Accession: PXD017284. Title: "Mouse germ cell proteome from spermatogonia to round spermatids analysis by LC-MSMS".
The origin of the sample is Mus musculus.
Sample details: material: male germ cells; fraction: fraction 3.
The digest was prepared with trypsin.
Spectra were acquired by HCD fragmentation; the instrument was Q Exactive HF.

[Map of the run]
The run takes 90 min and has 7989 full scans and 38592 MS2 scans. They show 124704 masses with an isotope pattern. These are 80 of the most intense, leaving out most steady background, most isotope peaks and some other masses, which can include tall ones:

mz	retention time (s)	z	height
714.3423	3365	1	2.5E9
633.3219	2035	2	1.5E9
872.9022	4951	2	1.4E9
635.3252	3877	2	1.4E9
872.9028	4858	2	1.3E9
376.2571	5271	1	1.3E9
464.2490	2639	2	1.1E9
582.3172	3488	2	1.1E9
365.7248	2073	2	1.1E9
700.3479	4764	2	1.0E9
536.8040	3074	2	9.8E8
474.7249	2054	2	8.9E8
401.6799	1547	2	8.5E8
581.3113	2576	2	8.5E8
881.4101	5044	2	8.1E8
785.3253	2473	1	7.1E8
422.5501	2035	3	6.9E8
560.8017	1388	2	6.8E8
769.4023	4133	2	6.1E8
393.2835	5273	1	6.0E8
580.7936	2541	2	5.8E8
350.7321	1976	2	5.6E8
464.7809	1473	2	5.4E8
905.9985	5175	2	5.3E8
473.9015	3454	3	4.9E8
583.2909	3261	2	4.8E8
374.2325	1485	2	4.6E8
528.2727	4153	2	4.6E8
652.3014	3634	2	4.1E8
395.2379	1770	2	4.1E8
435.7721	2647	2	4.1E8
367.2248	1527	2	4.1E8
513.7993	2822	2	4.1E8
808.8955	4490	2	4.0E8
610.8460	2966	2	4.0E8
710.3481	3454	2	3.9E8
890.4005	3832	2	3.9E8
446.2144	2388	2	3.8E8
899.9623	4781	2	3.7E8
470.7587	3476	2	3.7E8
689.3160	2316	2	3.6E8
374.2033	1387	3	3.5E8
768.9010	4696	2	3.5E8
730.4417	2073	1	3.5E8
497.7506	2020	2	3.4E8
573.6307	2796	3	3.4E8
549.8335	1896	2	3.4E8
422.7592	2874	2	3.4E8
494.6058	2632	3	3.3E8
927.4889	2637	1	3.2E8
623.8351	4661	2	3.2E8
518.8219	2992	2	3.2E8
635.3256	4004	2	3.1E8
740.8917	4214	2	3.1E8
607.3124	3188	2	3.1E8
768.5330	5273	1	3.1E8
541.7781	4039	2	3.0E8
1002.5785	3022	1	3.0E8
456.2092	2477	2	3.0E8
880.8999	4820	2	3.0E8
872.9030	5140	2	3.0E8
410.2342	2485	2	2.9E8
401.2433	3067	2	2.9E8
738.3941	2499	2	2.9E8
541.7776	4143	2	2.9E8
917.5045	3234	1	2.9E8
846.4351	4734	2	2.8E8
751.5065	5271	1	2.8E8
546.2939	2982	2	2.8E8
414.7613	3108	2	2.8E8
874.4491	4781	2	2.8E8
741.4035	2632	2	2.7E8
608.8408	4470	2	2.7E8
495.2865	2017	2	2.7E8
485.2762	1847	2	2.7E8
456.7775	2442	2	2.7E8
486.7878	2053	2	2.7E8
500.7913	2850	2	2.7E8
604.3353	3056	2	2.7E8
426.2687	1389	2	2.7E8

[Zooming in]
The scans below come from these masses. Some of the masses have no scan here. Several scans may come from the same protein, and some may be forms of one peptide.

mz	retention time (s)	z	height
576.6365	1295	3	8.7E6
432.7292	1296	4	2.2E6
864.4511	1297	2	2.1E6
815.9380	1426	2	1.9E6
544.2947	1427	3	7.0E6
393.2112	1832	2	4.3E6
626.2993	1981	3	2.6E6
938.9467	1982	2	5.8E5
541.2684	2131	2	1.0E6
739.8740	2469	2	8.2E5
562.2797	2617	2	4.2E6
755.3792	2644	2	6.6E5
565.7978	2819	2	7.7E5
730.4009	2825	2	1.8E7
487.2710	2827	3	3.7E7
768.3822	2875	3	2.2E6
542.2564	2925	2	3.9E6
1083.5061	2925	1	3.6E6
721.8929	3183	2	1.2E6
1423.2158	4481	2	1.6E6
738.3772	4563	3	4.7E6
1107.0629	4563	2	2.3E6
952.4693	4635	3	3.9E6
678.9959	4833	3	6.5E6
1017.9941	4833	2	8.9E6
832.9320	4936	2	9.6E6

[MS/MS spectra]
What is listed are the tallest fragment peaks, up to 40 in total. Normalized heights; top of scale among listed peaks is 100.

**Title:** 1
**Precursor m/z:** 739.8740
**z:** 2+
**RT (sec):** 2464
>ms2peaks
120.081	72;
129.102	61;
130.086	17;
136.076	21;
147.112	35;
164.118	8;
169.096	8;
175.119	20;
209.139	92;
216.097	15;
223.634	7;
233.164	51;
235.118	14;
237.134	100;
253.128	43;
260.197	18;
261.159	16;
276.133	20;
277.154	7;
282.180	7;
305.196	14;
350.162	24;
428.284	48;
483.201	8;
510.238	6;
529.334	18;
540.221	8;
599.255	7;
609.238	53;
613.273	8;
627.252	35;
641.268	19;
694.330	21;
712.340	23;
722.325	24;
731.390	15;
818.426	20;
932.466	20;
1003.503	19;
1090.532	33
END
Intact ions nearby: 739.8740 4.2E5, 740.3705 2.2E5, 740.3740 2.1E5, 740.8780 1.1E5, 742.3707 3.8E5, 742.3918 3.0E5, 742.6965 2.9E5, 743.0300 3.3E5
Peptide candidates:
1. LFQSANSSDTPALK | high, 99%
Interpreted peaks: 120.081 = imm. F, 129.102 = y(1)-H2O, 233.164 = a(2), 428.284 = y(4), 147.112 = y(1), 1090.532 = y(11), 932.466 = y(9), 818.426 = y(8), 1003.503 = y(10), 529.334 = y(5), 260.197 = y(2), 130.086 = y(1)-NH3, 261.159 = b(2), 731.390 = y(7), 282.180 = PAL internal

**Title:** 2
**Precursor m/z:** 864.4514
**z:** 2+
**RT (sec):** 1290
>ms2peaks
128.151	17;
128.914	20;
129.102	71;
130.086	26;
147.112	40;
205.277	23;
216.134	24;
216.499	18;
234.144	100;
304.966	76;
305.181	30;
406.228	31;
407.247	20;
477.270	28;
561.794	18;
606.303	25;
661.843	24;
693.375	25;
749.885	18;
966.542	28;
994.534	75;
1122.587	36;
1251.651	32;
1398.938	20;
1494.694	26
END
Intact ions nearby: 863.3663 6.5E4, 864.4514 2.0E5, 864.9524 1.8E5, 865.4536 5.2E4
Peptide candidates:
1. RLHSAQTSIQEATASK | high, 99%
Interpreted peaks: 234.144 = y(2), 994.534 = b(9), 129.102 = y(1)-H2O, 147.112 = y(1), 1122.587 = b(10), 1251.651 = b(11), 406.228 = y(4), 305.181 = y(3), 966.542 = a(9), 477.270 = y(5), 130.086 = y(1)-NH3, 693.375 = b(6), 606.303 = y(6), 661.843 = b(12)^2+, 216.134 = y(2)-H2O, 407.247 = b(3), 561.794 = b(10)^2+

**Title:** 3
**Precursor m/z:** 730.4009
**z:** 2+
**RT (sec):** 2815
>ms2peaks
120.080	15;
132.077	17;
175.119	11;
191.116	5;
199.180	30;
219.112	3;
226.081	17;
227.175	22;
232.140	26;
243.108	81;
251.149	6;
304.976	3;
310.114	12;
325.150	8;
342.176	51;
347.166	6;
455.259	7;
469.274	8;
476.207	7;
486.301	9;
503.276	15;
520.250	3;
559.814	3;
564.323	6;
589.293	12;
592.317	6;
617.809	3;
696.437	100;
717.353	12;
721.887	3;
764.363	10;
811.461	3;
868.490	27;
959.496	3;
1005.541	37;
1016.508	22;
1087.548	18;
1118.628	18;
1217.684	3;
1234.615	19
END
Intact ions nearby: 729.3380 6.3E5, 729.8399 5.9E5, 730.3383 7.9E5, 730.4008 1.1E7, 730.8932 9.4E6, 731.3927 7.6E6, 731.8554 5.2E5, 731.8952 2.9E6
Peptide candidates:
1. NQVLHGDPLPLTR | high, 99%
Interpreted peaks: 696.437 = y(6), 243.108 = b(2), 342.176 = b(3), 1005.541 = y(9), 868.490 = y(8), 1118.628 = y(10), 226.081 = b(2)-NH3, 503.276 = y(9)^2+, 310.114 = HGD internal, 175.119 = y(1), 764.363 = b(7), 486.301 = y(4), 325.150 = b(3)-NH3, 469.274 = y(4)-NH3, 455.259 = b(4), 592.317 = b(5), 251.149 = LH internal, 564.323 = a(5), 1217.684 = y(11), 721.887 = precursor-NH3^2+, 811.461 = y(7), 559.814 = y(10)^2+

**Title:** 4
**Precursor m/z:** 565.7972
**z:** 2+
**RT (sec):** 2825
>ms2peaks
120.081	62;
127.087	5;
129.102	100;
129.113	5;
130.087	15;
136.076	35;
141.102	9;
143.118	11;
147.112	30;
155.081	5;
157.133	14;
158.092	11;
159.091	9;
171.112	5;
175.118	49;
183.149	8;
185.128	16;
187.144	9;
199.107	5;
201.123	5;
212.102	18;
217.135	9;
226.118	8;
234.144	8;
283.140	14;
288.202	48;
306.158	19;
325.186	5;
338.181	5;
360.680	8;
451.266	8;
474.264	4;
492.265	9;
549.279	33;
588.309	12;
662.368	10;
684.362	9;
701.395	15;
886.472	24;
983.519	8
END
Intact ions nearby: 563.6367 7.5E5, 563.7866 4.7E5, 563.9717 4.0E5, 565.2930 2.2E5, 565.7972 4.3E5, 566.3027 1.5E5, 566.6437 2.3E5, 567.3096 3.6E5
Peptide candidates:
1. FPGQLNADLR | high, 99%
Interpreted peaks: 120.081 = imm. F, 175.118 = y(1), 288.202 = y(2), 886.472 = y(8), 701.395 = y(6), 283.140 = PGQ internal, 588.309 = y(5), 158.092 = y(1)-NH3, 492.265 = y(9)^2+, 217.135 = a(2), 684.362 = y(6)-NH3, 983.519 = y(9), 129.113 = imm. R, 474.264 = y(4)

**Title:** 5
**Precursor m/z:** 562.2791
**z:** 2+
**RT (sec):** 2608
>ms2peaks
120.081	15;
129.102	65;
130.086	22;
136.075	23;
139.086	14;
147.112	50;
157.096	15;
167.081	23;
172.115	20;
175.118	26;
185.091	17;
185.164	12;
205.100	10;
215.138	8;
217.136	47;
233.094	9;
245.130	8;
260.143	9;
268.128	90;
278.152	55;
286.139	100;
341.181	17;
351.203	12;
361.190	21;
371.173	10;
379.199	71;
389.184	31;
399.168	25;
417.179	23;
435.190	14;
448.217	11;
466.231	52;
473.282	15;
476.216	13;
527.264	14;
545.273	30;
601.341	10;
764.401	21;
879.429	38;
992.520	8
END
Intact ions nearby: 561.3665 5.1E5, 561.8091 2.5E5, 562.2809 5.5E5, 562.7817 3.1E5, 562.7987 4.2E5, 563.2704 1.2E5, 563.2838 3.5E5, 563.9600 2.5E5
Peptide candidates:
1. MLDYQGLQR | high, 99%
Interpreted peaks: 217.136 = a(2), 879.429 = y(7), 175.118 = y(1), 136.075 = imm. Y, 764.401 = y(6), 473.282 = y(4), 601.341 = y(5), 992.520 = y(8), 245.130 = b(2)

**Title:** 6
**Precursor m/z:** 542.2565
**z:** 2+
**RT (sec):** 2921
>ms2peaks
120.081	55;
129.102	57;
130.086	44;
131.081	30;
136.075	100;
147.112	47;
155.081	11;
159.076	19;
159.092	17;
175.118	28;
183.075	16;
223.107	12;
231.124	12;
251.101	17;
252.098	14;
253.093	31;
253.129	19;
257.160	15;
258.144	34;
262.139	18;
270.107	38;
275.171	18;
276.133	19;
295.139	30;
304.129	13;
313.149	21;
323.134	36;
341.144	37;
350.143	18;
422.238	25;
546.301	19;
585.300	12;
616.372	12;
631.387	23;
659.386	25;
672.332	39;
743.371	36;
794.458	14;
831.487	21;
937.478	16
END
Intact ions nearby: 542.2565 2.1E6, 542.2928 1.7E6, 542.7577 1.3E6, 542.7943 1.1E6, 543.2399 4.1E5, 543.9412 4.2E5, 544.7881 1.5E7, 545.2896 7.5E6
Peptide candidates:
1. [Gln->pyro-Glu]-QASAASYFQK | high, 99%
Interpreted peaks: 136.075 = imm. Y, 129.102 = y(1)-H2O, 120.081 = imm. F, 147.112 = y(1), 130.086 = y(1)-NH3, 672.332 = y(5), 270.107 = b(3), 341.144 = b(4), 323.134 = b(4)-H2O, 743.371 = y(6), 258.144 = y(2)-NH3, 131.081 = AS-CO internal, 422.238 = y(3), 313.149 = a(4), 276.133 = FQ internal, 159.076 = AS internal, 275.171 = y(2), 251.101 = SY internal, 183.075 = b(2), 257.160 = y(2)-H2O, 252.098 = b(3)-H2O, 223.107 = SY-CO internal, 585.300 = y(4), 155.081 = a(2)

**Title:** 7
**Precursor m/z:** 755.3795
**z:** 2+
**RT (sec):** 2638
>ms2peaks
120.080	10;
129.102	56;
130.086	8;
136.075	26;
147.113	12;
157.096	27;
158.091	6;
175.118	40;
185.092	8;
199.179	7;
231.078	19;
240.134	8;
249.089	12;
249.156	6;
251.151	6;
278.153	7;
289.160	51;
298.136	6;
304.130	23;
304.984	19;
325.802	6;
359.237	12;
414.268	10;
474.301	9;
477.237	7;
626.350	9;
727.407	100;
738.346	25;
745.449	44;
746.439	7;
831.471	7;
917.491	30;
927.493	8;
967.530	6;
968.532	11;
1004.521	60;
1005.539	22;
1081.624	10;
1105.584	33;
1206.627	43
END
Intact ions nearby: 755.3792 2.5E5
Peptide candidates:
1. GVM[Oxidation]TTSGDTGLSVIR | high, 99%
Interpreted peaks: 1004.521 = y(10), 129.102 = a(2), 745.449 = y(7), 1206.627 = y(12), 175.118 = y(1), 1105.584 = y(11), 917.491 = y(9), 157.096 = b(2), 304.130 = b(3), 231.078 = M[Oxidation]T-H2O internal, 249.089 = M[Oxidation]T internal, 474.301 = y(4), 240.134 = b(3)-CH4SO, 158.091 = y(1)-NH3

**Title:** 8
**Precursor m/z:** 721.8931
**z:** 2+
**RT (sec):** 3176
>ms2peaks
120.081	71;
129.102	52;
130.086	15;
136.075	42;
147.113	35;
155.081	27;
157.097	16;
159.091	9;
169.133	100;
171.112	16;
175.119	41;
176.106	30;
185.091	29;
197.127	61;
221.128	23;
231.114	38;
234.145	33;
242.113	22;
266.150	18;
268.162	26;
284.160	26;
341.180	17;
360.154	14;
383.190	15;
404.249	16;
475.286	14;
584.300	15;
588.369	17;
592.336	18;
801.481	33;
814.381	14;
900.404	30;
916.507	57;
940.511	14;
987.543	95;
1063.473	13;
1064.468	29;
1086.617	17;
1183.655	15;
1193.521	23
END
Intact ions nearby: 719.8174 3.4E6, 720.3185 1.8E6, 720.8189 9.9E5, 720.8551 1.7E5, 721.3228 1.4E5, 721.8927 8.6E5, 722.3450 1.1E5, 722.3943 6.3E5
Peptide candidates:
1. ATSPVAN[Deamidated]GGVLAAVSK | high, 99%
Interpreted peaks: 987.543 = y(11), 916.507 = y(10), 129.102 = y(1)-H2O, 147.113 = y(1), 801.481 = y(9), 234.145 = y(2), 155.081 = b(2)-H2O, 284.160 = SPV internal, 242.113 = b(3)-H2O, 266.150 = SPV-H2O internal, 592.336 = y(13)^2+, 588.369 = y(6), 1086.617 = y(12), 404.249 = y(4), 1183.655 = y(13), 383.190 = PVAN[Deamidated] internal, 130.086 = y(1)-NH3, 475.286 = y(5)

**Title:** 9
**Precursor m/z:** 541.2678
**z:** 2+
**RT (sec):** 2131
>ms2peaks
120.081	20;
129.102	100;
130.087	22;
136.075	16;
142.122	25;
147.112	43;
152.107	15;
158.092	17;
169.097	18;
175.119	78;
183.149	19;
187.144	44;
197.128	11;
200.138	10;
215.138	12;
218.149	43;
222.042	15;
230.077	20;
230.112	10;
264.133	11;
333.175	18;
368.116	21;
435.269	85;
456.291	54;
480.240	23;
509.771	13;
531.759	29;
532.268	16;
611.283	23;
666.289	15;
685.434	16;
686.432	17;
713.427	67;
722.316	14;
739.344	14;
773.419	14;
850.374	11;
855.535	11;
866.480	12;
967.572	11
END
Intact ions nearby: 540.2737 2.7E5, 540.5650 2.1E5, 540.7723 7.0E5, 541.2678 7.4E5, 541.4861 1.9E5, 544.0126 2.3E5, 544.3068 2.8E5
Peptide candidates:
1. LTQQMFDAK | high, 99%
Interpreted peaks: 129.102 = y(1)-H2O, 187.144 = a(2), 218.149 = y(2), 147.112 = y(1), 480.240 = y(4), 611.283 = y(5), 130.087 = y(1)-NH3, 120.081 = imm. F, 333.175 = y(3), 532.268 = precursor-H2O^2+, 722.316 = y(6)-NH3, 739.344 = y(6), 215.138 = b(2), 850.374 = y(7)-NH3, 197.128 = b(2)-H2O, 200.138 = y(2)-H2O

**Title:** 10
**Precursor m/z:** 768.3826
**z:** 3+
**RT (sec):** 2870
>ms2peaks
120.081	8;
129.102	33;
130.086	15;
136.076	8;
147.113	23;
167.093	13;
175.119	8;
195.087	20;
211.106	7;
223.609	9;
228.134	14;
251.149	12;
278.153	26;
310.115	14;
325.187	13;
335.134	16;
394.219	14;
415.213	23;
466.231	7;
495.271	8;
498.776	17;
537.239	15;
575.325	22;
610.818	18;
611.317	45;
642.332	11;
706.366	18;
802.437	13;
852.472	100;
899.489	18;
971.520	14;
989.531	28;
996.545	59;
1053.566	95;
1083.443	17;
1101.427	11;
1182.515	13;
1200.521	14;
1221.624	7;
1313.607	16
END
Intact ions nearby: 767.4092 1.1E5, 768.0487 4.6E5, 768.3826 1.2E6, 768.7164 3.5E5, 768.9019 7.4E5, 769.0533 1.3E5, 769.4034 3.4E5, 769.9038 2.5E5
Peptide candidates: none found

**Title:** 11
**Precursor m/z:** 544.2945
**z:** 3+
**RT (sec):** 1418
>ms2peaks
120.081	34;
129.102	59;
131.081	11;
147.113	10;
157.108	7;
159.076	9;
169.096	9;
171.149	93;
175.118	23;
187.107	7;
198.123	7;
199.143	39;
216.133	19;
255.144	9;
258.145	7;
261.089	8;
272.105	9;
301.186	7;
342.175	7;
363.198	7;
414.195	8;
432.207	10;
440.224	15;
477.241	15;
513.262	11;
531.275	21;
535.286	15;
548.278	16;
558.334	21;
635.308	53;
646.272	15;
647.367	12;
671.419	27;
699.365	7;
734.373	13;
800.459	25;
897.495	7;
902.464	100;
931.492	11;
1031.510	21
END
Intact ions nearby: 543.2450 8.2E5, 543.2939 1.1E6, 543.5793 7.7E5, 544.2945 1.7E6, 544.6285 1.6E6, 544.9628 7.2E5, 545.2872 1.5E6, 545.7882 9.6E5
Peptide candidates:
1. VVVSSKEPAVSANSTR | high, 99%
Interpreted peaks: 902.464 = y(9), 171.149 = a(2), 635.308 = y(6), 199.143 = b(2), 175.118 = y(1), 1031.510 = y(10), 216.133 = SK internal, 548.278 = y(5), 477.241 = y(4), 734.373 = y(7), 131.081 = SA-CO internal, 432.207 = SSKE internal, 159.076 = SA internal, 169.096 = PA internal, 187.107 = VS internal, 363.198 = y(3), 258.145 = KE internal, 157.108 = y(1)-H2O, 897.495 = b(9), 198.123 = SK-H2O internal

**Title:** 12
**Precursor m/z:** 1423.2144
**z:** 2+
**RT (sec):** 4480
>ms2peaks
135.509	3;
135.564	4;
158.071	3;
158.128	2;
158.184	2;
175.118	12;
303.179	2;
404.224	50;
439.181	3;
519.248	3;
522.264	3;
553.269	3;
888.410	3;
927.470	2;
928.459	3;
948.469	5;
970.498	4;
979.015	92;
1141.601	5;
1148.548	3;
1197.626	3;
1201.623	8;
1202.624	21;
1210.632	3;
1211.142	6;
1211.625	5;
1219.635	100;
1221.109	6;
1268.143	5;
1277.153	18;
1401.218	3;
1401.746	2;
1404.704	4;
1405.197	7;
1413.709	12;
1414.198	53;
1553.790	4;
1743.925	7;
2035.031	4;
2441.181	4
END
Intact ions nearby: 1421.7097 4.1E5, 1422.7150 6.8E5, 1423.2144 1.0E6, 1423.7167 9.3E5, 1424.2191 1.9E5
Peptide candidates: unidentified

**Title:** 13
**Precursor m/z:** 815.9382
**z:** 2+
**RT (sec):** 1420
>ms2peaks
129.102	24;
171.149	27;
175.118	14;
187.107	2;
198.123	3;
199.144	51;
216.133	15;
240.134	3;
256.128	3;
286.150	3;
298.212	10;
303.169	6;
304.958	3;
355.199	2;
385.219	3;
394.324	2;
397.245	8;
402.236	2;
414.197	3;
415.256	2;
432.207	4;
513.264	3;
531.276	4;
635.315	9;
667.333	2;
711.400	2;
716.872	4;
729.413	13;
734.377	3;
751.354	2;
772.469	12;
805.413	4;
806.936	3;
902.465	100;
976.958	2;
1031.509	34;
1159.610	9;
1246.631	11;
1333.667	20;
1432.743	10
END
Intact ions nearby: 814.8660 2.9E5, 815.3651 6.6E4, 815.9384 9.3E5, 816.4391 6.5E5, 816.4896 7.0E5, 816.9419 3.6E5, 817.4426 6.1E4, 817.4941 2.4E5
The same neutral mass as scan 11, in a different charge state and at about the same time. Shared peaks include that scan's b(2), y(1), y(6), y(7), y(9) and y(10).
Peptide candidates:
1. VVVSSKEPAVSANSTR | high, 99%
Interpreted peaks: 902.465 = y(9), 199.144 = b(2), 1031.509 = y(10), 171.149 = a(2), 1333.667 = y(13), 216.133 = SK internal, 175.118 = y(1), 729.413 = b(7), 1246.631 = y(12), 1432.743 = y(14), 298.212 = b(3), 1159.610 = y(11), 635.315 = y(6), 805.413 = y(8), 716.872 = y(14)^2+, 432.207 = SSKE internal, 198.123 = SK-H2O internal, 734.377 = y(7), 806.936 = precursor-H2O^2+, 187.107 = VS internal, 711.400 = b(7)-H2O, 355.199 = KEP internal, 402.236 = VSSK internal, 667.333 = y(13)^2+

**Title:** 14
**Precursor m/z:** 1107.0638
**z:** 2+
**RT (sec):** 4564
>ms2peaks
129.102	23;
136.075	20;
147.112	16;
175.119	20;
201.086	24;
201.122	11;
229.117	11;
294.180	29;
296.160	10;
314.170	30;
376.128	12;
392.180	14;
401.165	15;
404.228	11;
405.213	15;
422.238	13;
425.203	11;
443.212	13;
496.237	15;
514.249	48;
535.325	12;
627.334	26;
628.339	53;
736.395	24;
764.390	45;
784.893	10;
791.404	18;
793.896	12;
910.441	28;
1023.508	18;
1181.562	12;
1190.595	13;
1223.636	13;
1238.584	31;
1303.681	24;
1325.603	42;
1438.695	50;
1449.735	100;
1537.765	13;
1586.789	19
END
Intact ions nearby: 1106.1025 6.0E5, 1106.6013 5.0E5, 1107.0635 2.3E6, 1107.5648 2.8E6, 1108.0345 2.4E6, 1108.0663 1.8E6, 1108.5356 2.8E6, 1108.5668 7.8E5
Peptide candidates:
1. EAIEALHPESLISC[Carbamidomethyl]QLQFK | high, 99%
Interpreted peaks: 1449.735 = y(12), 514.249 = b(5), 764.390 = b(7), 314.170 = b(3), 294.180 = y(2), 910.441 = y(7), 627.334 = b(6), 736.395 = a(7), 201.086 = b(2), 1303.681 = b(12), 129.102 = y(1)-H2O, 1586.789 = y(13), 147.112 = y(1), 496.237 = b(5)-H2O, 405.213 = y(3)-NH3, 443.212 = b(4), 422.238 = y(3), 1223.636 = y(10), 1190.595 = b(11), 793.896 = y(13)^2+, 376.128 = SC[Carbamidomethyl]Q internal, 535.325 = y(4), 404.228 = y(3)-H2O, 425.203 = b(4)-H2O, 201.122 = SL internal, 784.893 = y(13)-H2O^2+, 296.160 = b(3)-H2O
Looks chimeric with: DLYANTVLSGGTTMYPGIADR (2+), giving 175.119 = y(1), 229.117 = b(2), 392.180 = b(3), 628.339 = y(6), 791.404 = y(7), 1181.562 = y(11), 1238.584 = y(12), 1325.603 = y(13), 1438.695 = y(14), 1537.765 = y(15)

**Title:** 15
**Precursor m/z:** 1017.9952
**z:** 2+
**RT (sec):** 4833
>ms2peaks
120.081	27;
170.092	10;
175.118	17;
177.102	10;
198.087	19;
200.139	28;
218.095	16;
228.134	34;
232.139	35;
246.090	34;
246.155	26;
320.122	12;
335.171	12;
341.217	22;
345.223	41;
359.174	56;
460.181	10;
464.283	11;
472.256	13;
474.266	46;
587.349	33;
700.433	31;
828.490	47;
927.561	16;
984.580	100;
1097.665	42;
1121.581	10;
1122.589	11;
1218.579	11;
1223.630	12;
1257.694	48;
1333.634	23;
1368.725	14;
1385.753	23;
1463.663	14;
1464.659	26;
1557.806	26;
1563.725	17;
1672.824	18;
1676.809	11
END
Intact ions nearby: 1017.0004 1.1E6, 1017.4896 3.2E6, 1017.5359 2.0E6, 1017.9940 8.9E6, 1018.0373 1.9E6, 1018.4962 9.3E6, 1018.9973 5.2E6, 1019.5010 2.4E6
Peptide candidates:
1. GTGFDGDQC[Carbamidomethyl]LGVQLLELGR | high, 99%
Interpreted peaks: 984.580 = y(9), 1257.694 = y(11), 828.490 = y(7), 474.266 = y(4), 1097.665 = y(10), 345.223 = y(3), 232.139 = y(2), 228.134 = VQ internal, 587.349 = y(5), 700.433 = y(6), 200.139 = VQ-CO internal, 120.081 = imm. F, 1557.806 = y(14), 1385.753 = y(12), 341.217 = VQL internal, 198.087 = b(3)-H2O, 1672.824 = y(15), 175.118 = y(1), 927.561 = y(8), 1368.725 = y(12)-NH3, 320.122 = GFD internal, 460.181 = b(5)-H2O

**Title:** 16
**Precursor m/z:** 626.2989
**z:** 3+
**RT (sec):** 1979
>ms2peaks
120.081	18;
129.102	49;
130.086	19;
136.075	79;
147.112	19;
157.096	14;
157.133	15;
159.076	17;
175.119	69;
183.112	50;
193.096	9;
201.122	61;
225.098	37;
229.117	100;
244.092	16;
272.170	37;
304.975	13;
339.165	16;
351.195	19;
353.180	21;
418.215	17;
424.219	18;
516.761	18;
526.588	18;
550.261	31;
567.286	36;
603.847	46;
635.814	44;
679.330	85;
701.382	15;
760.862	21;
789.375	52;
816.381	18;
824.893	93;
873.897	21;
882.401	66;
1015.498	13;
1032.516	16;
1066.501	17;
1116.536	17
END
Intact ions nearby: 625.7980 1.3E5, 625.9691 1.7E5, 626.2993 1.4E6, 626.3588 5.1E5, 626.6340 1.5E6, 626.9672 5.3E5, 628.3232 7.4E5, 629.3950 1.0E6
Peptide candidates:
1. LN[Deamidated]AGYSHTTTEWSRPR | high, 99%
Interpreted peaks: 229.117 = b(2), 824.893 = y(14)^2+, 679.330 = y(11)^2+, 136.075 = imm. Y, 175.119 = y(1), 882.401 = y(15)^2+, 201.122 = a(2), 789.375 = y(13)^2+, 635.814 = y(10)^2+, 272.170 = y(2), 225.098 = SH internal, 567.286 = y(9)^2+, 550.261 = y(14)^3+, 760.862 = y(12)^2+, 873.897 = y(15)-NH3^2+, 351.195 = y(5)^2+, 816.381 = y(14)-NH3^2+, 526.588 = y(13)^3+, 516.761 = y(8)^2+, 1116.536 = y(9)-NH3, 1032.516 = y(8), 339.165 = b(4)-H2O, 244.092 = N[Deamidated]AG internal, 701.382 = y(5), 1015.498 = y(8)-NH3

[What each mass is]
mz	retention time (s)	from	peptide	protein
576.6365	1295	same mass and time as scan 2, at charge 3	RLHSAQTSIQEATASK	Nup210
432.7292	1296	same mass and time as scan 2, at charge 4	RLHSAQTSIQEATASK	Nup210
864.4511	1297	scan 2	RLHSAQTSIQEATASK	Nup210
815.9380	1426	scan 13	VVVSSKEPAVSANSTR	Wdhd1
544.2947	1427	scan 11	VVVSSKEPAVSANSTR	Wdhd1
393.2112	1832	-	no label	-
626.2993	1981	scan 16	LN[Deamidated]AGYSHTTTEWSRPR	Wdhd1
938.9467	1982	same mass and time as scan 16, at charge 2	LN[Deamidated]AGYSHTTTEWSRPR	Wdhd1
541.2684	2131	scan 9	LTQQMFDAK	Tubb4b (or a close relative)
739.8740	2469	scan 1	LFQSANSSDTPALK	Wdhd1
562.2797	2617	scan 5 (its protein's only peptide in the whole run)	MLDYQGLQR	Galc (rests on one peptide)
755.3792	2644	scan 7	GVM[Oxidation]TTSGDTGLSVIR	Nup210
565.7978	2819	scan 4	FPGQLNADLR	Tubb4b (or a close relative)
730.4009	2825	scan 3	NQVLHGDPLPLTR	Wdhd1
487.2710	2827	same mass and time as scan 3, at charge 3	NQVLHGDPLPLTR	Wdhd1
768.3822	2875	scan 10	no label	-
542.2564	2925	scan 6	[Gln->pyro-Glu]-QASAASYFQK	Wdhd1
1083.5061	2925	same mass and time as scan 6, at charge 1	[Gln->pyro-Glu]-QASAASYFQK	Wdhd1
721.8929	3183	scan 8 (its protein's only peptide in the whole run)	ATSPVAN[Deamidated]GGVLAAVSK	Kti12 (rests on one peptide)
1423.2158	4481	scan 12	no label	-
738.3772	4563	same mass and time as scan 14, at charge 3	EAIEALHPESLISC[Carbamidomethyl]QLQFK	Nup210
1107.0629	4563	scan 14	EAIEALHPESLISC[Carbamidomethyl]QLQFK	Nup210
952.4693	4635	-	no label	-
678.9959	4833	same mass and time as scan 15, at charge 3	GTGFDGDQC[Carbamidomethyl]LGVQLLELGR	Wdhd1
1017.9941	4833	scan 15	GTGFDGDQC[Carbamidomethyl]LGVQLLELGR	Wdhd1
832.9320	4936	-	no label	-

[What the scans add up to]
- Scans 1, 3, 6, 11, 13, 15 and 16: 6 peptides of WD repeat and HMG-box DNA-binding protein 1 (Wdhd1, P59328). These scans cover residues 583-601, 604-616, 833-848, 877-890, 907-922 and 963-972 of its 1117 residues.
- Scans 2, 7 and 14: 3 peptides of Nuclear pore membrane glycoprotein 210 (Nup210, Q9QY81). These scans cover residues 501-515, 1561-1576 and 1598-1616 of its 1886 residues.
- Scans 4 and 9: 2 peptides of Tubulin beta-4B chain (Tubb4b, P68372). These scans cover residues 242-251 and 289-297 of its 445 residues. Each could also come from a close relative.